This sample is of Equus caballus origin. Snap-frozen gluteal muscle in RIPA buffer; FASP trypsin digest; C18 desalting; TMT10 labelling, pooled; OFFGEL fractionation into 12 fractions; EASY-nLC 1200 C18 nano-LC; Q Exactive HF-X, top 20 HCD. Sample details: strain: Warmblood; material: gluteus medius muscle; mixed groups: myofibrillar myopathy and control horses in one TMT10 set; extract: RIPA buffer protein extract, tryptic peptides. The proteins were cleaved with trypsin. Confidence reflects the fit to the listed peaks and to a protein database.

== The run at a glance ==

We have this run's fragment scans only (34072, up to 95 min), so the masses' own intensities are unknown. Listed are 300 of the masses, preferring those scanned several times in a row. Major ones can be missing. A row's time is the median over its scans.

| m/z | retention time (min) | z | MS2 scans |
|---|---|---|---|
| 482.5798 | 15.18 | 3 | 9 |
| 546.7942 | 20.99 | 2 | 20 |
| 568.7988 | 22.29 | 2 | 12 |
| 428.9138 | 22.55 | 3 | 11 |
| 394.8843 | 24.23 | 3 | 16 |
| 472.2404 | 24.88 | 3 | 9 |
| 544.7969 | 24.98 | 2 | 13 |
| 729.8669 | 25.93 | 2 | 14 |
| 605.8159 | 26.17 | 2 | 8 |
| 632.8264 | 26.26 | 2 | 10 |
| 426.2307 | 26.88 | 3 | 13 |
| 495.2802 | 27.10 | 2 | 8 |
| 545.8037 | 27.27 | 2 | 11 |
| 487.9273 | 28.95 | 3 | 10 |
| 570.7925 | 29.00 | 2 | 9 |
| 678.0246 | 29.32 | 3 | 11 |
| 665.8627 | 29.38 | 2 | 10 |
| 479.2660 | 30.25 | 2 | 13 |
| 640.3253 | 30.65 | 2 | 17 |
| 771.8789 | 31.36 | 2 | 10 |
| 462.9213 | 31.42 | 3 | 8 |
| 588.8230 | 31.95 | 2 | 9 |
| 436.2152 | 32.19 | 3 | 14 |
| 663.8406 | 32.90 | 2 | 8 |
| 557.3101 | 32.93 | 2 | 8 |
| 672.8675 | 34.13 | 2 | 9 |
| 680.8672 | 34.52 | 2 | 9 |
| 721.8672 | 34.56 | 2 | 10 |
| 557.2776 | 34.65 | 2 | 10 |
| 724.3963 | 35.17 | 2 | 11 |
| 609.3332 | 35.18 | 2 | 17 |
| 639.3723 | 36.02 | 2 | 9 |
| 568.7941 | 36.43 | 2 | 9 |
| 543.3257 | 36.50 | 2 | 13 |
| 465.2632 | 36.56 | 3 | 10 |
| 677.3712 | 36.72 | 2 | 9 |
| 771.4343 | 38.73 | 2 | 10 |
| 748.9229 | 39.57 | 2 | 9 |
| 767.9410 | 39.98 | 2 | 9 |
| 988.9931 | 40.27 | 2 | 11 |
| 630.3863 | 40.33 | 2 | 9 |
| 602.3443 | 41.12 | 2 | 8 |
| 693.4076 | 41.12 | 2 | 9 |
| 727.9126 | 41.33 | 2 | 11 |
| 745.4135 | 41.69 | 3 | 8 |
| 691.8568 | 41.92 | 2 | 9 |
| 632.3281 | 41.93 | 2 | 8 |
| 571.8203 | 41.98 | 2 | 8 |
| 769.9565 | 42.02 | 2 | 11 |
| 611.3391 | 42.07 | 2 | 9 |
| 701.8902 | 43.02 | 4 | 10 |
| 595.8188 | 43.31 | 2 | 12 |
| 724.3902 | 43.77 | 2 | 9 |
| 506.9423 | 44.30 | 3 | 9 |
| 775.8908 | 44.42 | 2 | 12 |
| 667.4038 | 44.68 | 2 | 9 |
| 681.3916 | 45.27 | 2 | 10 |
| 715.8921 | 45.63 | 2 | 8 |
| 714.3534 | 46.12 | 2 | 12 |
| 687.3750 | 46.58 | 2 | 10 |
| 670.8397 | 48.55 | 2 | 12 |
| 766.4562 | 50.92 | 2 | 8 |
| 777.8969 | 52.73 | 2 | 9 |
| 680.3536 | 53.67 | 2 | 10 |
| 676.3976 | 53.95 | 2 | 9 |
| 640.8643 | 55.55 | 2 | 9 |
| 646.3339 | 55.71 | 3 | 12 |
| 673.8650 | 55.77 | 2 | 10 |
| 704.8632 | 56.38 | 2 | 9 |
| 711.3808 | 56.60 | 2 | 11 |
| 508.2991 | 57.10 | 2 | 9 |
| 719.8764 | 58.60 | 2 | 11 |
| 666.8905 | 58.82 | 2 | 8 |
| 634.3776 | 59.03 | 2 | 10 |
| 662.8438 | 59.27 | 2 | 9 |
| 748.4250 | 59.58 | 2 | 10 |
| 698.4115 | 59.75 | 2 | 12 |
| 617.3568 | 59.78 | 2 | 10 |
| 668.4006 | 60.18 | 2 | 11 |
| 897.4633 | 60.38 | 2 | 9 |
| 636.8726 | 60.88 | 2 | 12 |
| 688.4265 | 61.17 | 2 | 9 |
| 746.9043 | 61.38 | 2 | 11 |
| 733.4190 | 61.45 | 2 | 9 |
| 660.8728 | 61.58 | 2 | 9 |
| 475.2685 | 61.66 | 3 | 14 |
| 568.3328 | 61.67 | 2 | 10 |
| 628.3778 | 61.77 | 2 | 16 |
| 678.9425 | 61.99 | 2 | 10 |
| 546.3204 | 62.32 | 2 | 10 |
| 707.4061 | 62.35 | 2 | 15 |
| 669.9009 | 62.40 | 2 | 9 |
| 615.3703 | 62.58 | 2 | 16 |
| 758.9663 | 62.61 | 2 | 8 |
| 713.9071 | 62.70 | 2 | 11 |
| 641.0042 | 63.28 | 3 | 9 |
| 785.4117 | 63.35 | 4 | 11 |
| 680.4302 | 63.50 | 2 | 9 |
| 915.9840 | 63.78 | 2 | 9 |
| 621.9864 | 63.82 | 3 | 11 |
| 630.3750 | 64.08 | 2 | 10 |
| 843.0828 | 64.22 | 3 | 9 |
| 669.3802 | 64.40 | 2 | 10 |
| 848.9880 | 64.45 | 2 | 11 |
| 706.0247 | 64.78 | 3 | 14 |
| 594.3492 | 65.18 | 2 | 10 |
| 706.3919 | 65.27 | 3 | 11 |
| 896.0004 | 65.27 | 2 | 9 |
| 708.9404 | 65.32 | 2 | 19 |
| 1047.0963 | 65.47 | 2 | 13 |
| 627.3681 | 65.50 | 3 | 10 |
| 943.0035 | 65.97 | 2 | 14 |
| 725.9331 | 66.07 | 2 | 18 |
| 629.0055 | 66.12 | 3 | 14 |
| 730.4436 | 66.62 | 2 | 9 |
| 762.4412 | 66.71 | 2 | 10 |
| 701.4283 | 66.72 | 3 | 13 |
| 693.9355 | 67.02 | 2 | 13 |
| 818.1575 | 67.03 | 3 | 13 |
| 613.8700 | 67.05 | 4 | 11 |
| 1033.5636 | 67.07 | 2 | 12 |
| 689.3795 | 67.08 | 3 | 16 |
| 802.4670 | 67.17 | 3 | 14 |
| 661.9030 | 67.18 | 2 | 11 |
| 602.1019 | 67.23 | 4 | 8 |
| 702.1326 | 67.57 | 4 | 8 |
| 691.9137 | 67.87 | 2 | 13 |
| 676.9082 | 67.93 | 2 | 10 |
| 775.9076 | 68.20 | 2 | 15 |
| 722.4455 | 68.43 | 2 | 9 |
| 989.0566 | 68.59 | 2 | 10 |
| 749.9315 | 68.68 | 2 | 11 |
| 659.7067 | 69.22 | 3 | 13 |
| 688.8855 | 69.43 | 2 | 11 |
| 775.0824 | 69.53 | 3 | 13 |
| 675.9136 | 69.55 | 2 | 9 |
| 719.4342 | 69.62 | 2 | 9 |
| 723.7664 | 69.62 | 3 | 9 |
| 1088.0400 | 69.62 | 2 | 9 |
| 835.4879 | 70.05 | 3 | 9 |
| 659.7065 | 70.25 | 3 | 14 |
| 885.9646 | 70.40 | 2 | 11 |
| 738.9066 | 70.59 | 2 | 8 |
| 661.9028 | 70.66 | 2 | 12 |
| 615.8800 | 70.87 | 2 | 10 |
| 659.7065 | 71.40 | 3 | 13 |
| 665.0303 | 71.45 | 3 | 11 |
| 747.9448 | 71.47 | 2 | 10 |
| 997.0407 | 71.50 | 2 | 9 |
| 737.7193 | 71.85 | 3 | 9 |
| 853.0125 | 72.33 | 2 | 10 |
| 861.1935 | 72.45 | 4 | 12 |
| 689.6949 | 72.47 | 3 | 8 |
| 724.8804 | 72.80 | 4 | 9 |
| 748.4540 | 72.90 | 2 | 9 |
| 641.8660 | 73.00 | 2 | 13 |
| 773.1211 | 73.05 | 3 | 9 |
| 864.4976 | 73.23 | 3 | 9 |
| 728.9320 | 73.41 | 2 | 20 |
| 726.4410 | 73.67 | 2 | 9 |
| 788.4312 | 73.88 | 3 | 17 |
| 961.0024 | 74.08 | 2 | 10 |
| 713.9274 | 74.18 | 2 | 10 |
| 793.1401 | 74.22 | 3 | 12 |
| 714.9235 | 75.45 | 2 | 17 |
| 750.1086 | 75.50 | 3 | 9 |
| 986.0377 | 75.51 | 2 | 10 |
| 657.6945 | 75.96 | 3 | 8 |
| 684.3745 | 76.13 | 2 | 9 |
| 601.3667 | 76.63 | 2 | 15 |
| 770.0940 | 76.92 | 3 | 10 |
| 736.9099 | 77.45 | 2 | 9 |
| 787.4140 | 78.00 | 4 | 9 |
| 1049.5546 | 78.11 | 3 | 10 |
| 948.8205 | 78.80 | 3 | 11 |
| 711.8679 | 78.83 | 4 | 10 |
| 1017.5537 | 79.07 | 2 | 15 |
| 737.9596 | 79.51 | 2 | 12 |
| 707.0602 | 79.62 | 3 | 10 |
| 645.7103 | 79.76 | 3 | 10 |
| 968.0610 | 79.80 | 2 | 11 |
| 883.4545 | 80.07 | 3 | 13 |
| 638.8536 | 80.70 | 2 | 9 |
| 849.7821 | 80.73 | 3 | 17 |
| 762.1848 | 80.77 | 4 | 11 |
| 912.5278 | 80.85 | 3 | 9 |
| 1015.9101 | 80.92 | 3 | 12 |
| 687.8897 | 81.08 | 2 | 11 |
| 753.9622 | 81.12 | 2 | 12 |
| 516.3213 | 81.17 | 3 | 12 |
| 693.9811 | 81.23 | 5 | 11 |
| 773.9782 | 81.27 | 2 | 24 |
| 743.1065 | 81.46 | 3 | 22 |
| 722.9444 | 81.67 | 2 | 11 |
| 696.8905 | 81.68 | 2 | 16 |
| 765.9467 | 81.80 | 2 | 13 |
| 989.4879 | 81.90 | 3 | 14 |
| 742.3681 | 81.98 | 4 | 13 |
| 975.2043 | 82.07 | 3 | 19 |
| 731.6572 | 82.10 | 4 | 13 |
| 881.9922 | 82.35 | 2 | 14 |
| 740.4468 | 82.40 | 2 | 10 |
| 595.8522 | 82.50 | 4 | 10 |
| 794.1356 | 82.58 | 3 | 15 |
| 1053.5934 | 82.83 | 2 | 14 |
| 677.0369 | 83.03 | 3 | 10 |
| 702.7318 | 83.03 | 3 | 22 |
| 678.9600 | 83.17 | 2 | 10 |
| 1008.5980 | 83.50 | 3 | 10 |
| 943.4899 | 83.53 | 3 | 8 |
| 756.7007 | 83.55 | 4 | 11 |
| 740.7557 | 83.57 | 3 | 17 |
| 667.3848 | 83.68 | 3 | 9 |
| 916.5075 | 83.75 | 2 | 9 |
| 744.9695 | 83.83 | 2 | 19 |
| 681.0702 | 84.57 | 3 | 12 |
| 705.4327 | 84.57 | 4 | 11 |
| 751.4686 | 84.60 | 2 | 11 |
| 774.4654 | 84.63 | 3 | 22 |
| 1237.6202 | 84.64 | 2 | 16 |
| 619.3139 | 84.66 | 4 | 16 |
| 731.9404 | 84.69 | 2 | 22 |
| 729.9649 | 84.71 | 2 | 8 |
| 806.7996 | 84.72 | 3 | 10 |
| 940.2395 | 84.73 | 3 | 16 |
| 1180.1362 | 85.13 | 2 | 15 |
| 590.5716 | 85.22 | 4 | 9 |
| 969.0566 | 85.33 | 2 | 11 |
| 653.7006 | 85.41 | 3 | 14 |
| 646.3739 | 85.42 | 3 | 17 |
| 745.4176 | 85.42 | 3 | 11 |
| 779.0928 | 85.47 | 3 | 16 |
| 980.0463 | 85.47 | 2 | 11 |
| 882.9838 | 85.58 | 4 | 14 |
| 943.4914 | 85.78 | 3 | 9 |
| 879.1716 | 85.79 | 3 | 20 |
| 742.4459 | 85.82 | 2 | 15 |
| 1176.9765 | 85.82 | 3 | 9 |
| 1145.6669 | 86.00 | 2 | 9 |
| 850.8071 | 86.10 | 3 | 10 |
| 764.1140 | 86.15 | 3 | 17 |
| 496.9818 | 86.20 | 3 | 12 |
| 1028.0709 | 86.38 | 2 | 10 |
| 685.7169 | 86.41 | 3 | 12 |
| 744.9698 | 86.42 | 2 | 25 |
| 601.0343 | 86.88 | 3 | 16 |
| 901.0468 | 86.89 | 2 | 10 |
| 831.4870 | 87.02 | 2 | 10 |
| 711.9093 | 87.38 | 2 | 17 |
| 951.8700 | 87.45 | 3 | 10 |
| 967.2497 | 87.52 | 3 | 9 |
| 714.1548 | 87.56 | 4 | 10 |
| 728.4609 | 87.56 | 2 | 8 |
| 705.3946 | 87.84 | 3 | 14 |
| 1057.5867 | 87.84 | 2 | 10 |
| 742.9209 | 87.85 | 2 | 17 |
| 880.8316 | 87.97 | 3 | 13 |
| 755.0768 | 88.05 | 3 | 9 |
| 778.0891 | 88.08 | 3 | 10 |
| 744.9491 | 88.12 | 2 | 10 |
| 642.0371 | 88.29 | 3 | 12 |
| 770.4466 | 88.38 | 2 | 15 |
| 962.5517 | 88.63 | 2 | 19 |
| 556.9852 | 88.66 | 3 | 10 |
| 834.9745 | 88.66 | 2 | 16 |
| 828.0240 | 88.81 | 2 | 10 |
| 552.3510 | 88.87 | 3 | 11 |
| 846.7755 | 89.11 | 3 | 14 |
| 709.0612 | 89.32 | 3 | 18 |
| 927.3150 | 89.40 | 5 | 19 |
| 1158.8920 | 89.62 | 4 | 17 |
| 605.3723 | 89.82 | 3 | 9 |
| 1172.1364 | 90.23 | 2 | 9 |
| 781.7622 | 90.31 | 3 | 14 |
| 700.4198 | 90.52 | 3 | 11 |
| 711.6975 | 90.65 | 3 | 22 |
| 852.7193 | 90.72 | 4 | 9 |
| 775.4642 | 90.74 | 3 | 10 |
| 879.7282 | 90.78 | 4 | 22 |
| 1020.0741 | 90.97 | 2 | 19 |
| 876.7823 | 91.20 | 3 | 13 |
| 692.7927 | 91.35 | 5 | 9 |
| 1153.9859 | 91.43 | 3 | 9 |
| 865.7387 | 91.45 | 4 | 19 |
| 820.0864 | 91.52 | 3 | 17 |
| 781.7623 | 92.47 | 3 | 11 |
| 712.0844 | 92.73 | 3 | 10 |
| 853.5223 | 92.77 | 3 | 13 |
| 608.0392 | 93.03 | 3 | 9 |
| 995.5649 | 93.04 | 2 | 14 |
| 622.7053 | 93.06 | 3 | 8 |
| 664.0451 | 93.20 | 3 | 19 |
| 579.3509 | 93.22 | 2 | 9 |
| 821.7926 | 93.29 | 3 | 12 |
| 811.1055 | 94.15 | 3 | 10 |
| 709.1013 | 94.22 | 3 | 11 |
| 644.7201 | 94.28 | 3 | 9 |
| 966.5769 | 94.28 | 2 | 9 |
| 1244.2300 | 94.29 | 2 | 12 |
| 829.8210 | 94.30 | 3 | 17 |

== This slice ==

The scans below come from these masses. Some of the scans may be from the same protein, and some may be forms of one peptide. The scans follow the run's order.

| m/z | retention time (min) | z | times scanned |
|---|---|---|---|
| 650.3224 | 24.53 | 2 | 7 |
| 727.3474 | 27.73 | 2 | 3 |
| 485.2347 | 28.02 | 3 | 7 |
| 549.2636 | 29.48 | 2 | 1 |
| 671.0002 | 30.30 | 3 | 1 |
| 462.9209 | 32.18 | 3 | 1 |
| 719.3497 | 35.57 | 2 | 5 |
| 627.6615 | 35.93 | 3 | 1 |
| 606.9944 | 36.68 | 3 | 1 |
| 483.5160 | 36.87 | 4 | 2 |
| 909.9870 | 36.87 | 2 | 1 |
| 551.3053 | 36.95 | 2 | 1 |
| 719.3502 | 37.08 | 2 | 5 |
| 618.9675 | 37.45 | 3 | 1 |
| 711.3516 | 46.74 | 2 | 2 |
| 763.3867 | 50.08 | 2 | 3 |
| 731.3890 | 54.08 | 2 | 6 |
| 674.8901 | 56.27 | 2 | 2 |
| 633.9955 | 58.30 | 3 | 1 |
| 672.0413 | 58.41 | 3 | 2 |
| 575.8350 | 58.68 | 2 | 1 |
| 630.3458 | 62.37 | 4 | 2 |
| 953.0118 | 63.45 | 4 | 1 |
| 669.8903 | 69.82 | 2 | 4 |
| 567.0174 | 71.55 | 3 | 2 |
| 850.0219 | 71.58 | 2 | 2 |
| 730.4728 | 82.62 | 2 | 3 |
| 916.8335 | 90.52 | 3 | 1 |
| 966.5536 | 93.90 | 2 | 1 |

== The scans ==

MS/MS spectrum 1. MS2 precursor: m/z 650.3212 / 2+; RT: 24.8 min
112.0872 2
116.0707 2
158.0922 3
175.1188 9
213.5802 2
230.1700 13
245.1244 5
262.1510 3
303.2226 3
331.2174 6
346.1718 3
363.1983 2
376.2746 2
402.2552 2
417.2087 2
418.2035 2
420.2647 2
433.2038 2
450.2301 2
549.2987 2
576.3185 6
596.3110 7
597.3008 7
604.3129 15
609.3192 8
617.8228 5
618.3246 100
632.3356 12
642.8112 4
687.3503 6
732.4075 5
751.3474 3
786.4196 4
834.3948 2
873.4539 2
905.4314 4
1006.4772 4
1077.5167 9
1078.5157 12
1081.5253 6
Ranking:
1) [TMT6plex]-TASDM[Oxidation]VSTSR - 0.99
Assigned peaks: 112.09 is immonium R-NH3, 158.09 is y1-NH3, 175.12 is y1, 230.17 is whole tag, 245.12 is y2-NH3, 262.15 is y2, 303.22 is a1, 331.22 is b1, 346.17 is y3-NH3, 363.20 is y3, 402.26 is b2, 433.20 is y4-NH3, 450.23 is y4, 549.30 is y5, 576.32 is a4, 604.31 is b4, 618.32 is prec-CH4SO(2+), 632.34 is y6-CH4SO, 687.35 is b5-CH4SO, 751.35 is b5, 786.42 is b6-CH4SO, 834.39 is y8-CH4SO, 873.45 is b7-CH4SO, 905.43 is y9-CH4SO

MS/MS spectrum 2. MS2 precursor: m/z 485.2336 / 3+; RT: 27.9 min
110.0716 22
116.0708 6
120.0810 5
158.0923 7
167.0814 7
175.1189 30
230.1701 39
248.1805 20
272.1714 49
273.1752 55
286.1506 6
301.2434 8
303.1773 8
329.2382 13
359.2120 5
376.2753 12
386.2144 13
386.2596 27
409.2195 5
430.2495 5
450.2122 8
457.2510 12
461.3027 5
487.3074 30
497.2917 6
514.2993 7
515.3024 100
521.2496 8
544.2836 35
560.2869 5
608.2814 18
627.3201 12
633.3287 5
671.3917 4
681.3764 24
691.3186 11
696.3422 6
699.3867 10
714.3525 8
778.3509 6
Ranking:
1) [TMT6plex]-VGEPSM[Oxidation]SAM[Oxidation]QR - 0.99
Assigned peaks: 158.09 is y1-NH3, 175.12 is y1, 230.17 is whole tag, 286.15 is y2-NH3, 301.24 is a1, 303.18 is y2, 329.24 is b1, 386.21 is y3-CH4SO, 386.26 is b2, 450.21 is y3, 457.25 is y4-CH4SO, 487.31 is a3, 497.29 is b3-H2O, 515.30 is b3, 521.25 is y4, 544.28 is y5-CH4SO, 608.28 is y5, 671.39 is a5, 681.38 is b5-H2O, 691.32 is y6-CH4SO, 699.39 is b5, 778.35 is y7-CH4SO

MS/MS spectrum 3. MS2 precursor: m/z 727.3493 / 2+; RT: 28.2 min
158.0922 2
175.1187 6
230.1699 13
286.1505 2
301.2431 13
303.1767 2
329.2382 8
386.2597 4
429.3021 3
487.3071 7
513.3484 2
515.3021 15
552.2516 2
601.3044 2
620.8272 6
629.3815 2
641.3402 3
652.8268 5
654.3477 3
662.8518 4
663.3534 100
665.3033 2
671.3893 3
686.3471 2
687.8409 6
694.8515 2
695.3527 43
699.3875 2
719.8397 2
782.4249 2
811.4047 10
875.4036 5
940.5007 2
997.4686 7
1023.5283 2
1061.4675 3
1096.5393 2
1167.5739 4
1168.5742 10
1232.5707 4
The same neutral mass as scan 2, in a different charge state and at about the same time. Recurring here: that scan's b1, b2, b3, b5, y1 and y2.
Ranking:
1) [TMT6plex]-VGEPSM[Oxidation]SAM[Oxidation]QR - 0.99
Assigned peaks: 158.09 is y1-NH3, 175.12 is y1, 230.17 is whole tag, 286.15 is y2-NH3, 301.24 is a1, 303.18 is y2, 329.24 is b1, 386.26 is b2, 487.31 is a3, 515.30 is b3, 671.39 is a5, 695.35 is prec-CH4SO(2+), 699.39 is b5, 782.42 is b6-CH4SO, 875.40 is y8-CH4SO, 1061.47 is y10-CH4SO

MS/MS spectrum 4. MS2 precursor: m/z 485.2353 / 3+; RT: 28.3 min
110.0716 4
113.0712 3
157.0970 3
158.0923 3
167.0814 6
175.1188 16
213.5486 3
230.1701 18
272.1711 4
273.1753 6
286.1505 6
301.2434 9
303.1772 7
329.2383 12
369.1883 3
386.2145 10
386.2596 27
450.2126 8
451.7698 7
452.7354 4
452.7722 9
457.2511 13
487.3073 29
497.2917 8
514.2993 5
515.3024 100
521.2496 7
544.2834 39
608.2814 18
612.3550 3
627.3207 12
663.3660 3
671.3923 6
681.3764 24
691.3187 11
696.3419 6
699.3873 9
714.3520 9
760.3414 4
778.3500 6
The same neutral mass as scan 3, in a different charge state and at about the same time. Recurring here: that scan's b1, b2, b3, b5, y1 and y2.
Ranking:
1) [TMT6plex]-VGEPSM[Oxidation]SAM[Oxidation]QR - 0.99
Assigned peaks: 158.09 is y1-NH3, 175.12 is y1, 230.17 is whole tag, 286.15 is y2-NH3, 301.24 is a1, 303.18 is y2, 329.24 is b1, 386.21 is y3-CH4SO, 386.26 is b2, 450.21 is y3, 457.25 is y4-CH4SO, 487.31 is a3, 497.29 is b3-H2O, 515.30 is b3, 521.25 is y4, 544.28 is y5-CH4SO, 608.28 is y5, 612.36 is b4, 671.39 is a5, 681.38 is b5-H2O, 691.32 is y6-CH4SO, 699.39 is b5, 778.35 is y7-CH4SO

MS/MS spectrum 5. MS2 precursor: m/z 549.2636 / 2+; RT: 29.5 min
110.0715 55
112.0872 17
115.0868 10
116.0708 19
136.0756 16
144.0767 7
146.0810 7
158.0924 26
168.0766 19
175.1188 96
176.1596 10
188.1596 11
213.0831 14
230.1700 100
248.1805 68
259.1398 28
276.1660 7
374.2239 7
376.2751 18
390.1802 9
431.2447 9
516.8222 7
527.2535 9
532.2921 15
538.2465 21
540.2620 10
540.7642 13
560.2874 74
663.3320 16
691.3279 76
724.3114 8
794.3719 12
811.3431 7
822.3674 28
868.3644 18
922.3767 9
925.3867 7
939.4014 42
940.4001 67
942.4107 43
Ranking:
1) [TMT6plex]-GSGEMMTR - 0.99
Assigned peaks: 112.09 is immonium R-NH3, 158.09 is y1-NH3, 175.12 is y1, 230.17 is whole tag, 259.14 is y2-NH3, 276.17 is y2, 374.22 is b2, 390.18 is y3-NH3, 431.24 is b3, 532.29 is a4, 538.25 is y4, 540.26 is prec-H2O(2+), 540.76 is prec-H2O(2+)+i, 560.29 is b4, 663.33 is a5, 691.33 is b5, 724.31 is y6, 794.37 is a6, 811.34 is y7, 822.37 is b6

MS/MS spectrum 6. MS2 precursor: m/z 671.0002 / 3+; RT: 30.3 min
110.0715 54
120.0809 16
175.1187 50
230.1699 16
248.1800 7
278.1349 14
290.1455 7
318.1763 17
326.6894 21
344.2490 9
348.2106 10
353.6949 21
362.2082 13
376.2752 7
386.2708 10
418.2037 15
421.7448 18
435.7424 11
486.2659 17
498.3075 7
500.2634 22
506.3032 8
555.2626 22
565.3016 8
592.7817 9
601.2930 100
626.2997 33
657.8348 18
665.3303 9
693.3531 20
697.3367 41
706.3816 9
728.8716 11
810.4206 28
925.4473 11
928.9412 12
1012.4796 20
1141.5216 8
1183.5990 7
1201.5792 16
Ranking:
1) [TMT6plex]-RHEAFESDLAAHQDR - 0.99
Assigned peaks: 110.07 is immonium H, 120.08 is immonium F, 175.12 is y1, 230.17 is whole tag, 278.13 is y4(2+), 290.15 is y2, 318.18 is b3-NH3(2+), 326.69 is b3(2+), 353.69 is b4-NH3(2+), 362.21 is b4(2+), 386.27 is b1, 418.20 is y3, 435.74 is b5(2+), 500.26 is b6(2+), 506.30 is b2-NH3, 555.26 is y4, 592.78 is b8-NH3(2+), 601.29 is b8(2+), 626.30 is y5, 657.83 is b9(2+), 665.33 is prec-NH3(3+), 693.35 is b10(2+), 697.34 is y6, 706.38 is b4-NH3, 728.87 is b11(2+), 810.42 is y7, 925.45 is y8, 1012.48 is y9, 1141.52 is y10, 1201.58 is b8

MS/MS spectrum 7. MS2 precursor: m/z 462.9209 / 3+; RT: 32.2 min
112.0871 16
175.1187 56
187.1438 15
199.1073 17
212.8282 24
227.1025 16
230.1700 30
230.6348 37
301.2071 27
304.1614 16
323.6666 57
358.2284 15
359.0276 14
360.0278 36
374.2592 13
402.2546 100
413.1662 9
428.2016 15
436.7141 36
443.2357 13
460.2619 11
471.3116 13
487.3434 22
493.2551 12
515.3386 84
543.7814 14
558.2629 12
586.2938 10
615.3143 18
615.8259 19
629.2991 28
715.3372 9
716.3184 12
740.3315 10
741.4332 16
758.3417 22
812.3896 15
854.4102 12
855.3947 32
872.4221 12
Ranking:
1) [TMT6plex]-ATLPEADRER - 0.99
Assigned peaks: 112.09 is immonium R-NH3, 175.12 is y1, 199.11 is int. PE-CO, 227.10 is int. PE, 230.17 is whole tag, 230.63 is y3(2+), 301.21 is b1, 304.16 is y2, 323.67 is y5(2+), 374.26 is a2, 402.25 is b2, 413.17 is int. PEAD, 428.20 is y7-NH3(2+), 436.71 is y7(2+), 443.24 is y3-NH3, 460.26 is y3, 487.34 is a3, 493.26 is y8(2+), 515.34 is b3, 543.78 is y9(2+), 558.26 is y4-NH3, 629.30 is y5-NH3, 741.43 is b5, 758.34 is y6-NH3, 854.41 is y7-H2O, 855.39 is y7-NH3, 872.42 is y7

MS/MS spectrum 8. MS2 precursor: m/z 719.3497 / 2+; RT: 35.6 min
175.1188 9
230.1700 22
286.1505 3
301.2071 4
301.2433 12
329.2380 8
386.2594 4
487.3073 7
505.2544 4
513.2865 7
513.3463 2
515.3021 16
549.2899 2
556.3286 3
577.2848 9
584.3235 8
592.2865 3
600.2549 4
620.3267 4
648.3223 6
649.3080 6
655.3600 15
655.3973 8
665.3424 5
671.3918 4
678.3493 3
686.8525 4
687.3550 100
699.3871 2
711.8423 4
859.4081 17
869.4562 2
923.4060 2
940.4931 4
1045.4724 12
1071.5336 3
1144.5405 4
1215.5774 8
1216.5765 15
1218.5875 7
Relative to scan 2, this peptide measures about 15.99 Da lighter. Recurring here: that scan's b1, b2, b3, b5 and y1. Shifted by that mass: that scan's y4 to 505.25, y5 to 592.29.
Ranking:
1) [TMT6plex]-VGEPSM[Oxidation]SAMQR - 0.99
Assigned peaks: 175.12 is y1, 230.17 is whole tag, 286.15 is y2-NH3, 301.24 is a1, 329.24 is b1, 386.26 is b2, 487.31 is a3, 505.25 is y4, 515.30 is b3, 592.29 is y5, 671.39 is a5, 687.36 is prec-CH4SO(2+), 699.39 is b5, 859.41 is y8-CH4SO, 869.46 is b7-CH4SO, 923.41 is y8, 940.49 is b8-CH4SO, 1045.47 is y10-CH4SO, 1071.53 is b9-CH4SO

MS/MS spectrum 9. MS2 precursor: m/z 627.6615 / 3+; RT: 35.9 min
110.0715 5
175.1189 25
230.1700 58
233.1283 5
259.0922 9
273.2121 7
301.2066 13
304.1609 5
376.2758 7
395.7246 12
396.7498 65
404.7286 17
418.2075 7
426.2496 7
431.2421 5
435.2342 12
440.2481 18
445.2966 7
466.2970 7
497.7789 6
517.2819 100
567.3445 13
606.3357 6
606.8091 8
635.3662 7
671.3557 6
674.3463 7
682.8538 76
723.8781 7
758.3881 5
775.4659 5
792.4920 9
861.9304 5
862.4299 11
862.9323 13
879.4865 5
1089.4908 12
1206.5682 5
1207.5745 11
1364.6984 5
Ranking:
1) [TMT6plex]-ATDPGSESDK[TMT6plex]PYR - 0.99
Assigned peaks: 175.12 is y1, 230.17 is whole tag, 273.21 is a1, 301.21 is b1, 396.75 is y4(2+), 418.21 is y3-NH3, 435.23 is y3, 497.78 is y6(2+), 517.28 is b3, 671.36 is b5, 674.35 is y10-NH3(2+), 682.85 is y10(2+), 723.88 is b10(2+), 758.39 is b6, 775.47 is y4-NH3, 792.49 is y4, 1089.49 is b9, 1364.70 is y10

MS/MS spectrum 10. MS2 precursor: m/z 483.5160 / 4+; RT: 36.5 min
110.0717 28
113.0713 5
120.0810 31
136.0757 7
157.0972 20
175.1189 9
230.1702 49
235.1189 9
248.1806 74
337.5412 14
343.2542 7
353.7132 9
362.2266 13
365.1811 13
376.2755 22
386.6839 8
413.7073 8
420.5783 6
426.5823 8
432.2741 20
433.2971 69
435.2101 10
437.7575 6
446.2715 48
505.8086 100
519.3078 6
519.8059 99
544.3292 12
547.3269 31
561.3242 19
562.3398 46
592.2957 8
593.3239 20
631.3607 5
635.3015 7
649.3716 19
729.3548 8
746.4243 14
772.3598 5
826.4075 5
Ranking:
1) [TMT6plex]-LSHRPAFM[Oxidation]PSEGK[TMT6plex] - 0.99
Assigned peaks: 110.07 is immonium H, 120.08 is immonium F, 230.17 is whole tag, 343.25 is b1, 353.71 is b4-NH3(2+), 362.23 is b4(2+), 376.28 is y1, 433.30 is y2, 437.76 is b6-NH3(2+), 446.27 is b6(2+), 519.81 is b7(2+), 544.33 is y3-H2O, 562.34 is y3, 593.32 is b8(2+), 631.36 is y4-H2O, 649.37 is y4, 746.42 is y5

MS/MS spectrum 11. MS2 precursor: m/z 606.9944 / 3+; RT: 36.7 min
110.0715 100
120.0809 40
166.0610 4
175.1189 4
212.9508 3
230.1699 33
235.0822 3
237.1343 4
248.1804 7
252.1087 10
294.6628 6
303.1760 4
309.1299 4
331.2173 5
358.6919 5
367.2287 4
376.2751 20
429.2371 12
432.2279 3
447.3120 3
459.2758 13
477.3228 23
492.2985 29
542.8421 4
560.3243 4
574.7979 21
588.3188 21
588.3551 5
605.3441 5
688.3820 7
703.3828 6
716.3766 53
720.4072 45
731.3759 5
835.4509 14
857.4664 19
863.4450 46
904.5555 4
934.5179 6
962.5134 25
Ranking:
1) [TMT6plex]-TQEQFVHNETK[TMT6plex] - 0.99
Assigned peaks: 110.07 is immonium H, 120.08 is immonium F, 230.17 is whole tag, 237.13 is int. VH, 252.11 is int. HN, 331.22 is b1, 376.28 is y1, 429.24 is y5(2+), 459.28 is b2, 477.32 is y2, 560.32 is a3, 588.32 is b3, 588.36 is y3-H2O, 688.38 is a4, 703.38 is y4-NH3, 716.38 is b4, 720.41 is y4, 835.45 is a5, 857.47 is y5, 863.45 is b5, 934.52 is a6, 962.51 is b6

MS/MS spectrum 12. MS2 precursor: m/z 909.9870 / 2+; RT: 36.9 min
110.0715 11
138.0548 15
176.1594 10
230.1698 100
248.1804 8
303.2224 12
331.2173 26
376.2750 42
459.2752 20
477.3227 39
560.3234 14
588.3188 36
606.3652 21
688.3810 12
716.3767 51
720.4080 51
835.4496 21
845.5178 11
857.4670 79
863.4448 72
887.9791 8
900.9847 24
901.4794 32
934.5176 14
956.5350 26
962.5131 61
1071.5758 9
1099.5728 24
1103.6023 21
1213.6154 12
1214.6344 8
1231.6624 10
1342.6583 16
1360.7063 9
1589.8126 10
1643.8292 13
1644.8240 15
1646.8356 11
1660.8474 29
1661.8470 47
The same neutral mass as scan 11, at another charge and at about the same time. The peaks in common include that scan's b3, b4, b5, b6, y1, y2, y4 and y5.
Ranking:
1) [TMT6plex]-TQEQFVHNETK[TMT6plex] - 0.99
Assigned peaks: 110.07 is immonium H, 230.17 is whole tag, 303.22 is a1, 331.22 is b1, 376.28 is y1, 459.28 is b2, 477.32 is y2, 560.32 is a3, 588.32 is b3, 606.37 is y3, 688.38 is a4, 716.38 is b4, 720.41 is y4, 835.45 is a5, 857.47 is y5, 863.44 is b5, 900.98 is prec-H2O(2+), 901.48 is prec-NH3(2+), 934.52 is a6, 956.54 is y6, 962.51 is b6, 1071.58 is a7, 1099.57 is b7, 1103.60 is y7, 1213.62 is b8, 1214.63 is y8-NH3, 1231.66 is y8, 1342.66 is b9, 1360.71 is y9

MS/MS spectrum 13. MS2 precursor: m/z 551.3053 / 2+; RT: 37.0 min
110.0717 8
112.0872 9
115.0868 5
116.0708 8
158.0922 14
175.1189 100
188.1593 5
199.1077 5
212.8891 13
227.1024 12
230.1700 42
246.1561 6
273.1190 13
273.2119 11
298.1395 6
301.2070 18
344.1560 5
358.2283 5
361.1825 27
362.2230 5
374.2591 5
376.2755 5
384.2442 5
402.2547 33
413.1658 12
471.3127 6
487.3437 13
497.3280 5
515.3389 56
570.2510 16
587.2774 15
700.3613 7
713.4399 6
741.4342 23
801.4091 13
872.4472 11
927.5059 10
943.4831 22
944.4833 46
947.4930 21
Relative to scan 7, the neutral mass is about 285.14 Da lighter. Shared peaks include that scan's b1, b2, b3, b5 and y1. Moved by the same mass: that scan's y7 to 587.28 (y5 here).
Ranking:
1) [TMT6plex]-ATLPEADR - 0.99
Assigned peaks: 112.09 is immonium R-NH3, 158.09 is y1-NH3, 175.12 is y1, 199.11 is int. PE-CO, 227.10 is int. PE, 230.17 is whole tag, 273.12 is y2-NH3, 273.21 is a1, 298.14 is int. PEA, 301.21 is b1, 344.16 is y3-NH3, 361.18 is y3, 374.26 is a2, 384.24 is b2-H2O, 402.25 is b2, 413.17 is int. PEAD, 487.34 is a3, 497.33 is b3-H2O, 515.34 is b3, 570.25 is y5-NH3, 587.28 is y5, 700.36 is y6, 713.44 is a5, 741.43 is b5, 801.41 is y7, 927.51 is b7

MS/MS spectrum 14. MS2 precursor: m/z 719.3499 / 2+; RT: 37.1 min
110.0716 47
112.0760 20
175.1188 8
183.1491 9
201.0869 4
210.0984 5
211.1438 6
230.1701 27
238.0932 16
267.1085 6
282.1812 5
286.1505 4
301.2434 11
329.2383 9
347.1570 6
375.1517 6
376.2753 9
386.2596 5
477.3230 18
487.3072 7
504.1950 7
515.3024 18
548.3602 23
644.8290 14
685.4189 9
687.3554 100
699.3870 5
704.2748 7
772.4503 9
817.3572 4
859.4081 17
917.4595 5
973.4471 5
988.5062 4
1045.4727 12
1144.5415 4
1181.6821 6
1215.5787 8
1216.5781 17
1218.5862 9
Same precursor as scan 8, but 2 min later. A modification may sit on another residue here, which would move the fragments between the two sites. Recurring here: scan 8's b1, b2, b3, b5 and y1.
Ranking:
1) [TMT6plex]-VGEPSMSAM[Oxidation]QR - 0.85
Assigned peaks: 175.12 is y1, 230.17 is whole tag, 286.15 is y2-NH3, 301.24 is a1, 329.24 is b1, 386.26 is b2, 487.31 is a3, 515.30 is b3, 687.36 is prec-CH4SO(2+), 699.39 is b5, 859.41 is y8-CH4SO, 917.46 is b7, 1045.47 is y10-CH4SO

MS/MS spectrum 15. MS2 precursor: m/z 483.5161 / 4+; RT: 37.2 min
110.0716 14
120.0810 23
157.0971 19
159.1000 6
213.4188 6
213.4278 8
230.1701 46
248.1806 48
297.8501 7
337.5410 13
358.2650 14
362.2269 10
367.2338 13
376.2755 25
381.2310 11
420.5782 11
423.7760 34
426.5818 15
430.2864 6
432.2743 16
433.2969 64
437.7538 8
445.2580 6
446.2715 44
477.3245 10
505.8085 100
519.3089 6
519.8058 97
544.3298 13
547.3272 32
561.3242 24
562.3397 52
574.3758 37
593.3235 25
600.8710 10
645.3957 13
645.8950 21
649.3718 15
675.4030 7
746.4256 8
The same precursor as scan 10. The peaks in common include that scan's b6(2+), b7(2+), b8(2+), y1, y2, y3, y4 and y5.
Ranking:
1) [TMT6plex]-LSHRPAFM[Oxidation]PSEGK[TMT6plex] - 0.99
Assigned peaks: 110.07 is immonium H, 120.08 is immonium F, 230.17 is whole tag, 297.85 is b6(3+), 358.27 is y1-H2O, 362.23 is b4(2+), 376.28 is y1, 430.29 is b2, 433.30 is y2, 437.75 is b6-NH3(2+), 446.27 is b6(2+), 519.81 is b7(2+), 544.33 is y3-H2O, 562.34 is y3, 593.32 is b8(2+), 649.37 is y4, 746.43 is y5

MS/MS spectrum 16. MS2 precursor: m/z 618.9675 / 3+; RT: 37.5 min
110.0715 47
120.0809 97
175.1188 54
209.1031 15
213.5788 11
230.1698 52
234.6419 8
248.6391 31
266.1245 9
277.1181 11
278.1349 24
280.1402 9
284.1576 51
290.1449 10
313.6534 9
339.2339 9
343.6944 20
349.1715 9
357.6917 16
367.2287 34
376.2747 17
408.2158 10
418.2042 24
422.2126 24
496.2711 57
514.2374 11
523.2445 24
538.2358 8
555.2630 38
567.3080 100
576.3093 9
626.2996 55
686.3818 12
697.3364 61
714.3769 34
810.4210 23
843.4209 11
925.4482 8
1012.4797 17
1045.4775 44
Relative to scan 6, the neutral mass is about 156.10 Da lighter. The peaks in common include scan 6's y3, y4, y4(2+), y5, y6, y7, y8 and y9. Moved by the same mass, divided by the ion's charge: scan 6's b3(2+) to 248.64 (b2(2+) here), b4(2+) to 284.16 (b3(2+) here), b5(2+) to 357.69 (b4(2+) here), b6(2+) to 422.21 (b5(2+) here), b8 to 1045.48 (b7 here).
Ranking:
1) [TMT6plex]-HEAFESDLAAHQDR - 0.99
Assigned peaks: 110.07 is immonium H, 120.08 is immonium F, 175.12 is y1, 209.10 is int. AH, 230.17 is whole tag, 248.64 is b2(2+), 266.12 is int. HQ, 277.12 is int. FE, 278.13 is y4(2+), 280.14 is int. AAH, 284.16 is b3(2+), 290.14 is y2, 313.65 is y5(2+), 339.23 is a1, 349.17 is y6(2+), 357.69 is b4(2+), 367.23 is b1, 418.20 is y3, 422.21 is b5(2+), 496.27 is b2, 514.24 is b7-H2O(2+), 523.24 is b7(2+), 538.24 is y4-NH3, 555.26 is y4, 567.31 is b3, 626.30 is y5, 686.38 is a4, 697.34 is y6, 714.38 is b4, 810.42 is y7, 843.42 is b5, 925.45 is y8, 1012.48 is y9, 1045.48 is b7

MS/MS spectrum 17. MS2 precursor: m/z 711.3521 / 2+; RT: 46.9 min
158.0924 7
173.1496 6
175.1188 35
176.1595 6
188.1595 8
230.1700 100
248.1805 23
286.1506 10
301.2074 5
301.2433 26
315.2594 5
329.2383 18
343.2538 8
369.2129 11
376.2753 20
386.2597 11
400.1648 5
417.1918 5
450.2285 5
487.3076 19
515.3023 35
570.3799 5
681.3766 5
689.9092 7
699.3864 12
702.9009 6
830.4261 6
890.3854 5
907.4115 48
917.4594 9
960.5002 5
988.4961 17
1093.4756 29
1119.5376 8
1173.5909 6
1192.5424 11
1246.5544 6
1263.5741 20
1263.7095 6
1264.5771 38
Compared with scan 8, the neutral mass is about 16.00 Da lighter. Recurring here: scan 8's b1, b2, b3, b5 and y1. Moved by the same mass: that scan's y8 to 907.41.
Ranking:
1) [TMT6plex]-VGEPSMSAMQR - 0.99
Assigned peaks: 158.09 is y1-NH3, 175.12 is y1, 230.17 is whole tag, 286.15 is y2-NH3, 301.24 is a1, 329.24 is b1, 386.26 is b2, 417.19 is y3-NH3, 487.31 is a3, 515.30 is b3, 681.38 is b5-H2O, 699.39 is b5, 830.43 is b6, 890.39 is y8-NH3, 907.41 is y8, 917.46 is b7, 960.50 is a8, 988.50 is b8, 1093.48 is y10, 1119.54 is b9

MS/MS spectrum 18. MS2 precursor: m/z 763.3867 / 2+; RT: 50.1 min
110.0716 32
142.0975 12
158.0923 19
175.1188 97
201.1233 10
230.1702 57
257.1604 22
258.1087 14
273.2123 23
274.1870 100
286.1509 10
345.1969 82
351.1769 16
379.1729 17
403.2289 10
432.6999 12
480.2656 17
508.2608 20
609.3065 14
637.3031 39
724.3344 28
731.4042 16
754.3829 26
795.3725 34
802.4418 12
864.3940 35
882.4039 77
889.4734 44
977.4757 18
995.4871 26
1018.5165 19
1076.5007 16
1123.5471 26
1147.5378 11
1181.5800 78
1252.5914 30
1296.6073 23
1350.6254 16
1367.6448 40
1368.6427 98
Ranking:
1) [TMT6plex]-DYESASLQEVR - 0.99
Assigned peaks: 158.09 is y1-NH3, 175.12 is y1, 201.12 is int. SL, 230.17 is whole tag, 257.16 is y2-NH3, 258.11 is int. QE, 274.19 is y2, 345.20 is b1, 403.23 is y3, 480.27 is a2, 508.26 is b2, 609.31 is a3, 637.30 is b3, 724.33 is b4, 731.40 is y6, 754.38 is prec-H2O(2+), 795.37 is b5, 802.44 is y7, 864.39 is b6-H2O, 882.40 is b6, 889.47 is y8, 977.48 is b7-H2O, 995.49 is b7, 1018.52 is y9, 1123.55 is b8, 1181.58 is y10, 1252.59 is b9

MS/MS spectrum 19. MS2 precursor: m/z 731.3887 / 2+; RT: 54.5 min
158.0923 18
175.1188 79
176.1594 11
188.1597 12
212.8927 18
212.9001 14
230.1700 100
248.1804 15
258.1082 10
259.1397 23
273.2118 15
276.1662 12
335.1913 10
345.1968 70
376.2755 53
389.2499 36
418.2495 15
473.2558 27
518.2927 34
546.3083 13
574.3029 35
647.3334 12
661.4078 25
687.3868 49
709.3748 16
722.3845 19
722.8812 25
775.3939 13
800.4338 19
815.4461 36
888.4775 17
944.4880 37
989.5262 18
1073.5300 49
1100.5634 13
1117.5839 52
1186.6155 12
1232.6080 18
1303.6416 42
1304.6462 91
Ranking:
1) [TMT6plex]-DQTLQEELTR - 0.99
Assigned peaks: 158.09 is y1-NH3, 175.12 is y1, 230.17 is whole tag, 258.11 is int. QE, 259.14 is y2-NH3, 276.17 is y2, 345.20 is b1, 389.25 is y3, 473.26 is b2, 518.29 is y4, 546.31 is a3, 574.30 is b3, 647.33 is y5, 687.39 is b4, 722.38 is prec-H2O(2+), 722.88 is prec-NH3(2+), 775.39 is y6, 815.45 is b5, 888.48 is y7, 944.49 is b6, 989.53 is y8, 1073.53 is b7, 1100.56 is y9-NH3, 1117.58 is y9, 1186.62 is b8

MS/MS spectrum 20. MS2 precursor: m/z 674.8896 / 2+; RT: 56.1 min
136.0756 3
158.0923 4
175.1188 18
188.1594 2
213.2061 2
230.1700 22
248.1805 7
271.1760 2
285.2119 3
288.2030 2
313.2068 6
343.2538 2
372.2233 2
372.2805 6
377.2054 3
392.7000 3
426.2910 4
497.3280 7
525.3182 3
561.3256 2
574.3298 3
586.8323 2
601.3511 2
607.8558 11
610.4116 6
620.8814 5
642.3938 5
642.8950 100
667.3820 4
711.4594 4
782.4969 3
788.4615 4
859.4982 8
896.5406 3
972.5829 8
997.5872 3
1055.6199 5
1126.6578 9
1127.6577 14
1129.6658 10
Ranking:
1) [TMT6plex]-M[Oxidation]LAITANTLR - 0.99
Assigned peaks: 158.09 is y1-NH3, 175.12 is y1, 230.17 is whole tag, 271.18 is y2-NH3, 288.20 is y2, 372.22 is y3-NH3, 377.21 is b1, 426.29 is b2-CH4SO, 497.33 is b3-CH4SO, 561.33 is b3, 574.33 is y5, 610.41 is b4-CH4SO, 642.90 is prec-CH4SO(2+), 711.46 is b5-CH4SO, 782.50 is b6-CH4SO, 788.46 is y7, 859.50 is y8, 896.54 is b7-CH4SO, 972.58 is y9, 997.59 is b8-CH4SO

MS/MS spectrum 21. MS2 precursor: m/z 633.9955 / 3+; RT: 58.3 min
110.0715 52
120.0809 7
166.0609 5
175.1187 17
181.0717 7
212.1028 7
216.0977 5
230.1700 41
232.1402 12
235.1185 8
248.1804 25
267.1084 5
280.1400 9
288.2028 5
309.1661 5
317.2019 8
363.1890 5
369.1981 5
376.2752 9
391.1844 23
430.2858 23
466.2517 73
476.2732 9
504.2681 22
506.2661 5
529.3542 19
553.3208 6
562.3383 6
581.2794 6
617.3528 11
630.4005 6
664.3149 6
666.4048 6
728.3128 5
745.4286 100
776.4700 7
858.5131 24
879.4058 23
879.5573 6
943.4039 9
Ranking:
1) [TMT6plex]-SIVTDLVSQM[Oxidation]DPHGR - 0.99
Assigned peaks: 110.07 is immonium H, 175.12 is y1, 216.10 is int. SQ, 230.17 is whole tag, 232.14 is y2, 235.12 is int. PH, 317.20 is b1, 369.20 is y3, 430.29 is b2, 466.25 is y4, 529.35 is b3, 581.28 is y5, 630.40 is b4, 664.31 is y6-CH4SO, 728.31 is y6, 745.43 is b5, 858.51 is b6, 879.41 is y8-CH4SO, 943.40 is y8

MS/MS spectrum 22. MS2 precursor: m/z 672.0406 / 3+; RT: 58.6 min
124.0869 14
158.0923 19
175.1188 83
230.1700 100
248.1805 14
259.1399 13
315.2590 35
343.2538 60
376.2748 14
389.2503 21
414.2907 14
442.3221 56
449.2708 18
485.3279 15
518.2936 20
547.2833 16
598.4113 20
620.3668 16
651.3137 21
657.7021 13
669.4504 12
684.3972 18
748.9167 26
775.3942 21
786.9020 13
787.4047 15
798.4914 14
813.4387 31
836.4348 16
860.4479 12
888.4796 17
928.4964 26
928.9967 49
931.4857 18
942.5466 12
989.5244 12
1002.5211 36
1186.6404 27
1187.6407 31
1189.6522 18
Against scan 19, the neutral mass is about 552.34 Da heavier. Recurring here: that scan's y1, y3, y4, y6, y7 and y8.
Ranking:
1) [TMT6plex]-LVPSRDQTLQEELTR - 0.99
Assigned peaks: 158.09 is y1-NH3, 175.12 is y1, 230.17 is whole tag, 259.14 is y2-NH3, 315.26 is a1, 343.25 is b1, 389.25 is y3, 442.32 is b2, 449.27 is b6(2+), 518.29 is y4, 620.37 is b9(2+), 684.40 is b10(2+), 748.92 is b11(2+), 775.39 is y6, 786.90 is y13(2+), 787.40 is y13(2+)+i, 813.44 is b12(2+), 836.43 is y14(2+), 888.48 is y7, 989.52 is y8

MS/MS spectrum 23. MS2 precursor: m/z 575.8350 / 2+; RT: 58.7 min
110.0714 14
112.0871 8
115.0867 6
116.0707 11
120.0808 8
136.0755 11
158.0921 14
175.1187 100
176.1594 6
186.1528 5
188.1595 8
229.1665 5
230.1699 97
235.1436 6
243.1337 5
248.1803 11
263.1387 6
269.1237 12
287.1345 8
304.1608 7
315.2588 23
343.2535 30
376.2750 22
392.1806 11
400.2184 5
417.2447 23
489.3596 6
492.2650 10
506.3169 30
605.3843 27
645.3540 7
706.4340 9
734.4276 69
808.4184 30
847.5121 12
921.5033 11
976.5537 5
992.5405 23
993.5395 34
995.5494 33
Ranking:
1) [TMT6plex]-IYVEIER - 0.99
Assigned peaks: 112.09 is immonium R-NH3, 136.08 is immonium Y, 158.09 is y1-NH3, 175.12 is y1, 230.17 is whole tag, 235.14 is int. YV-CO, 243.13 is int. EI, 263.14 is int. YV, 287.13 is y2-NH3, 304.16 is y2, 315.26 is a1, 343.25 is b1, 392.18 is int. YVE, 400.22 is y3-NH3, 417.24 is y3, 506.32 is b2, 605.38 is b3, 645.35 is y5, 706.43 is a4, 734.43 is b4, 808.42 is y6, 847.51 is b5, 976.55 is b6

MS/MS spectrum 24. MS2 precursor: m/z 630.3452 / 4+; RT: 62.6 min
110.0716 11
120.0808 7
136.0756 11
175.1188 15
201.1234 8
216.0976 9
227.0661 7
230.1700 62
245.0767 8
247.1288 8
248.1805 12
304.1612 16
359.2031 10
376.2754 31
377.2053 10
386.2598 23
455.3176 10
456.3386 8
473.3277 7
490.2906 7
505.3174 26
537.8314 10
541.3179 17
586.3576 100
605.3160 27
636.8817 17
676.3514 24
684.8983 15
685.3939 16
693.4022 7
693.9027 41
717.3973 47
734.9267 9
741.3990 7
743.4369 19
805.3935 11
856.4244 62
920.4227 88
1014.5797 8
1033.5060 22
Ranking:
1) [TMT6plex]-M[Oxidation]LDAEDIVNTPK[TMT6plex]PDEK[TMT6plex] - 0.99
Assigned peaks: 216.10 is int. NT, 227.07 is int. ED-H2O, 230.17 is whole tag, 245.08 is int. ED, 359.20 is y4(2+), 376.28 is y1, 377.21 is b1, 455.32 is int. PK[TMT6plex], 490.29 is b2, 505.32 is y2, 537.83 is y5(2+), 541.32 is b3-CH4SO, 586.36 is y6(2+), 605.32 is b3, 636.88 is y7(2+), 676.35 is b4, 684.90 is y8-H2O(2+), 685.39 is y8-NH3(2+), 693.90 is y8(2+), 717.40 is y4, 734.93 is y9-NH3(2+), 741.40 is b5-CH4SO, 743.44 is y9(2+), 805.39 is b5, 856.42 is b6-CH4SO, 920.42 is b6, 1033.51 is b7

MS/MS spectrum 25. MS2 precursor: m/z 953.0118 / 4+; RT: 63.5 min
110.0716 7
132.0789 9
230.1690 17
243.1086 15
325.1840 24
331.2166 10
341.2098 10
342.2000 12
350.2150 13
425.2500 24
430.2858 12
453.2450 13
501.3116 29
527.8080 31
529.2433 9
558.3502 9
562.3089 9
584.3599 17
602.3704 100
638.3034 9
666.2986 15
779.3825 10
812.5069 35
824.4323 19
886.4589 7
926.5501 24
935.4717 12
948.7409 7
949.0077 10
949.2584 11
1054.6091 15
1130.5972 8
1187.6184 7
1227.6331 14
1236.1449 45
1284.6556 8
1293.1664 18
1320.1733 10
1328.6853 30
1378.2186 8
Ranking:
1) [TMT6plex]-TVATPLNQVANPNSAIFGGARPREEVQK[TMT6plex]EQE - 0.90
Assigned peaks: 230.17 is whole tag, 243.11 is int. NQ, 325.18 is int. PLN, 331.22 is b1, 430.29 is b2, 453.25 is int. PLNQ, 584.36 is b4-H2O, 602.37 is b4, 812.51 is b6, 824.43 is y20(3+), 926.55 is b7, 1054.61 is b8, 1130.60 is y18(2+), 1187.62 is y19(2+), 1227.63 is y20-NH3(2+), 1236.14 is y20(2+), 1284.66 is y21-NH3(2+), 1293.17 is y21(2+), 1320.17 is y22-NH3(2+), 1328.69 is y22(2+), 1378.22 is y23(2+)

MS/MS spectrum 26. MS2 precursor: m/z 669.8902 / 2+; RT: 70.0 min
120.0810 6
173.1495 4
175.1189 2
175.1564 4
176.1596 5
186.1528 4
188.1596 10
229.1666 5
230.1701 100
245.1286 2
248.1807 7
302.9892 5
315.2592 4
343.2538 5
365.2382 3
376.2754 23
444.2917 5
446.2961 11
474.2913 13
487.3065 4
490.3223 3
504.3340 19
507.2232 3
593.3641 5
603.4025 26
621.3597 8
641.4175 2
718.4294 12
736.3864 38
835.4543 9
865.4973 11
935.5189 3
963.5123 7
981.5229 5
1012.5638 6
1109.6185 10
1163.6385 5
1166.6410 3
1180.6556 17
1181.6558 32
Ranking:
1) [TMT6plex]-PFFDVQK[TMT6plex] - 0.99
Assigned peaks: 120.08 is immonium F, 230.17 is whole tag, 376.28 is y1, 446.30 is a2, 474.29 is b2, 487.31 is y2-NH3, 504.33 is y2, 593.36 is a3, 603.40 is y3, 621.36 is b3, 718.43 is y4, 736.39 is b4, 835.45 is b5, 865.50 is y5, 935.52 is a6, 963.51 is b6, 1012.56 is y6

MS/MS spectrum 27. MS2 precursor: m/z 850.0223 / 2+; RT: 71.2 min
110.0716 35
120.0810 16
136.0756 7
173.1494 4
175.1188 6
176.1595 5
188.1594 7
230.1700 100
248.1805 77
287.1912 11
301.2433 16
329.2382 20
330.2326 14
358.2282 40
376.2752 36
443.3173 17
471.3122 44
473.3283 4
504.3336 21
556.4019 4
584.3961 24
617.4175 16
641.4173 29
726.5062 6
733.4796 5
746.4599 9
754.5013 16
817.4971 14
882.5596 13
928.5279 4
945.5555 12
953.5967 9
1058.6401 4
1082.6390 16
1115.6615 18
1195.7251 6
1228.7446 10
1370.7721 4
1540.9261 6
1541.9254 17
Ranking:
1) [TMT6plex]-GAILGIQAEIQK[TMT6plex] - 0.99
Assigned peaks: 230.17 is whole tag, 287.19 is b1, 330.23 is a2, 358.23 is b2, 376.28 is y1, 443.32 is a3, 471.31 is b3, 504.33 is y2, 556.40 is a4, 584.40 is b4, 617.42 is y3, 641.42 is b5, 726.51 is a6, 746.46 is y4, 754.50 is b6, 817.50 is y5, 882.56 is b7, 928.53 is y6-NH3, 945.56 is y6, 953.60 is b8, 1058.64 is y7, 1082.64 is b9, 1115.66 is y8, 1195.73 is b10, 1228.74 is y9

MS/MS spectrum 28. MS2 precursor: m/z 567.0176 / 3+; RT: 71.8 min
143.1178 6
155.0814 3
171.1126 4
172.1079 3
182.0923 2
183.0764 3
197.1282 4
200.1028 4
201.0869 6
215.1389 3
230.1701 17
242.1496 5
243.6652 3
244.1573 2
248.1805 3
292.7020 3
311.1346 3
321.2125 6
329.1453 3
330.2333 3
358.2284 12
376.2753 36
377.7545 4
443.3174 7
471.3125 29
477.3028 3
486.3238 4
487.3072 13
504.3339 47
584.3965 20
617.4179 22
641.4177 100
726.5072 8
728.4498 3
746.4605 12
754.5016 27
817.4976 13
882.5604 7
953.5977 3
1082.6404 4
The same neutral mass as scan 27, at another charge. Shared peaks include that scan's b7, b8, b9, y1, y2, y3, y4 and y5.
Ranking:
1) [TMT6plex]-GAILGIQAEIQK[TMT6plex] - 0.99
Assigned peaks: 143.12 is int. LG-CO, 171.11 is int. LG, 172.11 is int. QA-CO, 183.08 is int. AE-H2O, 200.10 is int. QA, 201.09 is int. AE, 230.17 is whole tag, 242.15 is int. IQ, 244.16 is y2-NH3(2+), 311.13 is int. QAE-H2O, 329.15 is int. QAE, 330.23 is a2, 358.23 is b2, 376.28 is y1, 443.32 is a3, 471.31 is b3, 486.32 is y2-H2O, 487.31 is y2-NH3, 504.33 is y2, 584.40 is b4, 617.42 is y3, 641.42 is b5, 726.51 is a6, 728.45 is y4-H2O, 746.46 is y4, 754.50 is b6, 817.50 is y5, 882.56 is b7, 953.60 is b8, 1082.64 is b9

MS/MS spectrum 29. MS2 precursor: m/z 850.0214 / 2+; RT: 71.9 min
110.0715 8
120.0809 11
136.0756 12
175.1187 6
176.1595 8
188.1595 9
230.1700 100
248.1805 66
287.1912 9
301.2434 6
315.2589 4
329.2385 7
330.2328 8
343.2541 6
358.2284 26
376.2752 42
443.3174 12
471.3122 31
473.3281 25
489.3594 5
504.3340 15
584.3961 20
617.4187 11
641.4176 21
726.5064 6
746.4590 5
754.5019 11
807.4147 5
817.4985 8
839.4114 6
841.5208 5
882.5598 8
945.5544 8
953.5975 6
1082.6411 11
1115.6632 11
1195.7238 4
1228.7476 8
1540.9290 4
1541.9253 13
Same precursor as scan 27. Shared peaks include scan 27's y1, y2, y3, y4, y5, y6, y8 and y9.
Ranking:
1) [TMT6plex]-GAILGIQAEIQK[TMT6plex] - 0.99
Assigned peaks: 230.17 is whole tag, 287.19 is b1, 330.23 is a2, 358.23 is b2, 376.28 is y1, 443.32 is a3, 471.31 is b3, 504.33 is y2, 584.40 is b4, 617.42 is y3, 641.42 is b5, 726.51 is a6, 746.46 is y4, 754.50 is b6, 817.50 is y5, 841.52 is prec-NH3(2+), 882.56 is b7, 945.55 is y6, 953.60 is b8, 1082.64 is b9, 1115.66 is y8, 1195.72 is b10, 1228.75 is y9

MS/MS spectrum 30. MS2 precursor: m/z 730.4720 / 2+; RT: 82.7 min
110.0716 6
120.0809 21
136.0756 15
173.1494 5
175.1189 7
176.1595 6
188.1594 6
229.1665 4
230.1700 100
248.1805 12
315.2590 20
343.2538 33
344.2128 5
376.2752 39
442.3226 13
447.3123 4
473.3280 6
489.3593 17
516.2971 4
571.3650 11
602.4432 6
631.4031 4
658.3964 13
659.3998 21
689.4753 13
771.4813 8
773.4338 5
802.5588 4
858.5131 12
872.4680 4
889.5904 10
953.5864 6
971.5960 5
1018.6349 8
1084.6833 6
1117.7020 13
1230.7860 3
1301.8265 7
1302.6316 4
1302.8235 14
Ranking:
1) [TMT6plex]-IVESLSLLK[TMT6plex] - 0.99
Assigned peaks: 230.17 is whole tag, 315.26 is a1, 343.25 is b1, 376.28 is y1, 442.32 is b2, 489.36 is y2, 571.37 is b3, 602.44 is y3, 658.40 is b4, 689.48 is y4, 771.48 is b5, 802.56 is y5, 858.51 is b6, 889.59 is y6, 953.59 is b7-H2O, 971.60 is b7, 1018.63 is y7, 1084.68 is b8, 1117.70 is y8

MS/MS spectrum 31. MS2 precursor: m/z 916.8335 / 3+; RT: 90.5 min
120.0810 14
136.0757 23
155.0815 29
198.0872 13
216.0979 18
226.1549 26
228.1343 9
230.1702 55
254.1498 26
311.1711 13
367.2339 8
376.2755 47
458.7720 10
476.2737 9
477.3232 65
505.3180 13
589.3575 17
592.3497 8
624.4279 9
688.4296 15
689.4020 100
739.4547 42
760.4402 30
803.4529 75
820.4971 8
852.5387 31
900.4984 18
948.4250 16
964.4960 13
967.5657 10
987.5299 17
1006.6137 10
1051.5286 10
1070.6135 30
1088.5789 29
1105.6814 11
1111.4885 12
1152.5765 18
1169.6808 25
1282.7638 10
Ranking:
1) [TMT6plex]-M[Oxidation]VLVDLPGVINTVTSGM[Oxidation]APDTK[TMT6plex] - 0.99
Assigned peaks: 155.08 is int. PG, 198.09 is int. NT-H2O, 216.10 is int. NT, 228.13 is int. IN, 230.17 is whole tag, 254.15 is int. PGV, 367.23 is int. LPGV, 376.28 is y1, 476.27 is b2, 477.32 is y2, 589.36 is b3, 592.35 is y3, 624.43 is b4-CH4SO, 688.43 is b4, 689.40 is y4, 739.45 is b5-CH4SO, 760.44 is y5, 803.45 is b5, 852.54 is b6-CH4SO, 900.50 is y7-CH4SO, 964.50 is y7, 987.53 is y8-CH4SO, 1006.61 is b8-CH4SO, 1051.53 is y8, 1070.61 is b8, 1088.58 is y9-CH4SO, 1105.68 is b9-CH4SO, 1152.58 is y9, 1169.68 is b9, 1282.76 is b10

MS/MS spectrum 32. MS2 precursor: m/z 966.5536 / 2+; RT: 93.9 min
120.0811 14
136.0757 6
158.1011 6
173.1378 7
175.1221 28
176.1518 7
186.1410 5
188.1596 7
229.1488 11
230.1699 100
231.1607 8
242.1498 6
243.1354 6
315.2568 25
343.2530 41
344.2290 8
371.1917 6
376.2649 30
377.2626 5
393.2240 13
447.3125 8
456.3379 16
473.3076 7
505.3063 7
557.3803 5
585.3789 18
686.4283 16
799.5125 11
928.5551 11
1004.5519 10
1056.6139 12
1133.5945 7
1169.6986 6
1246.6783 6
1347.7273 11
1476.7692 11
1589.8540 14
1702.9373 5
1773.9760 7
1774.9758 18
Ranking:
1) [TMT6plex]-LLETIEQLQLEFAR - 0.99
Assigned peaks: 120.08 is immonium F, 230.17 is whole tag, 242.15 is int. QL, 243.14 is int. LE, 315.26 is a1, 343.25 is b1, 371.19 is int. IEQ, 393.22 is y3, 456.34 is b2, 557.38 is a3, 585.38 is b3, 686.43 is b4, 799.51 is b5, 928.56 is b6, 1004.55 is y8, 1056.61 is b7, 1133.59 is y9, 1169.70 is b8, 1246.68 is y10, 1347.73 is y11, 1476.77 is y12, 1589.85 is y13

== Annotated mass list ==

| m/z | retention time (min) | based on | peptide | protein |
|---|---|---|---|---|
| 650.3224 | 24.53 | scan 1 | [TMT6plex]-TASDM[Oxidation]VSTSR | PSMD12 |
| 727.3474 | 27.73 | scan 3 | [TMT6plex]-VGEPSM[Oxidation]SAM[Oxidation]QR | ACTN3 |
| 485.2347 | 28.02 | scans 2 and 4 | [TMT6plex]-VGEPSM[Oxidation]SAM[Oxidation]QR | ACTN3 |
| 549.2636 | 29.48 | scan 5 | [TMT6plex]-GSGEMMTR | OPA1 |
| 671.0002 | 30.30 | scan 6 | [TMT6plex]-RHEAFESDLAAHQDR | ACTN3 |
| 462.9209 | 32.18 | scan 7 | [TMT6plex]-ATLPEADRER | ACTN3 |
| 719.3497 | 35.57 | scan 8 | [TMT6plex]-VGEPSM[Oxidation]SAMQR | ACTN3 |
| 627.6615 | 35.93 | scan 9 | [TMT6plex]-ATDPGSESDK[TMT6plex]PYR | OPA1 |
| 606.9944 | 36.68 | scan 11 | [TMT6plex]-TQEQFVHNETK[TMT6plex] | OPA1 |
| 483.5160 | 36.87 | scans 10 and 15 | [TMT6plex]-LSHRPAFM[Oxidation]PSEGK[TMT6plex] | ACTN3 |
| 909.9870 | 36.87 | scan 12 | [TMT6plex]-TQEQFVHNETK[TMT6plex] | OPA1 |
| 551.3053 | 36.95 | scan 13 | [TMT6plex]-ATLPEADR | ACTN3 |
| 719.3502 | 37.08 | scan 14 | [TMT6plex]-VGEPSMSAM[Oxidation]QR | ACTN3 |
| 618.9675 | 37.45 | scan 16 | [TMT6plex]-HEAFESDLAAHQDR | ACTN3 |
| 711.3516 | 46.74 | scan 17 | [TMT6plex]-VGEPSMSAMQR | ACTN3 |
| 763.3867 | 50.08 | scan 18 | [TMT6plex]-DYESASLQEVR | ACTN3 |
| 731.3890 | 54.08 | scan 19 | [TMT6plex]-DQTLQEELTR | ACTN3 |
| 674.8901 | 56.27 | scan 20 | [TMT6plex]-M[Oxidation]LAITANTLR | OPA1 |
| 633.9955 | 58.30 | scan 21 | [TMT6plex]-SIVTDLVSQM[Oxidation]DPHGR | OPA1 |
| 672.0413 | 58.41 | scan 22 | [TMT6plex]-LVPSRDQTLQEELTR | ACTN3 |
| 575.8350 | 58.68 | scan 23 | [TMT6plex]-IYVEIER | PSMD12 |
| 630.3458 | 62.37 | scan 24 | [TMT6plex]-M[Oxidation]LDAEDIVNTPK[TMT6plex]PDEK[TMT6plex] | ACTN3 |
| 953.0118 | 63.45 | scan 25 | [TMT6plex]-TVATPLNQVANPNSAIFGGARPREEVQK[TMT6plex]EQE | EIF4H |
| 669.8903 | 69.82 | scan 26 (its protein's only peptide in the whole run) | [TMT6plex]-PFFDVQK[TMT6plex] | NADH dehydrogenase [ubiquinone] iron-sulfur protein 5 (A0A9L0T777) (rests on one peptide) |
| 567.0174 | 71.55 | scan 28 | [TMT6plex]-GAILGIQAEIQK[TMT6plex] | ACTN3 |
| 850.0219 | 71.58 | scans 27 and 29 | [TMT6plex]-GAILGIQAEIQK[TMT6plex] | ACTN3 |
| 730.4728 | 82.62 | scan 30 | [TMT6plex]-IVESLSLLK[TMT6plex] | OPA1 |
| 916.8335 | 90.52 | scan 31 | [TMT6plex]-M[Oxidation]VLVDLPGVINTVTSGM[Oxidation]APDTK[TMT6plex] | OPA1 |
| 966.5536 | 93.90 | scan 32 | [TMT6plex]-LLETIEQLQLEFAR | ACTN3 |

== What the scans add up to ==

- Scans 1 and 23: 2 peptides of Proteasome 26S subunit, non-ATPase 12 (PSMD12, F6PY78). These scans cover residues 56-65 and 136-142 of its 477 residues.
- Scans 2, 3, 4, 6, 7, 8, 10, 13, 14, 15, 16, 17, 18, 19, 22, 24, 27, 28, 29 and 32: 12 peptides of Actinin alpha 3 (ACTN3, E7D103). These scans cover residues 236-251, 316-326, 362-374, 436-446, 451-465, 518-531, 571-592 and 625-639 of its 902 residues.
- Scans 5, 9, 11, 12, 20, 21, 30 and 31: 7 peptides of Dynamin-like GTPase OPA1, mitochondrial (OPA1, A0A9L0REY0). These scans cover residues 172-180, 213-225, 406-413, 483-504, 535-549, 871-881 and 975-984 of its 1049 residues.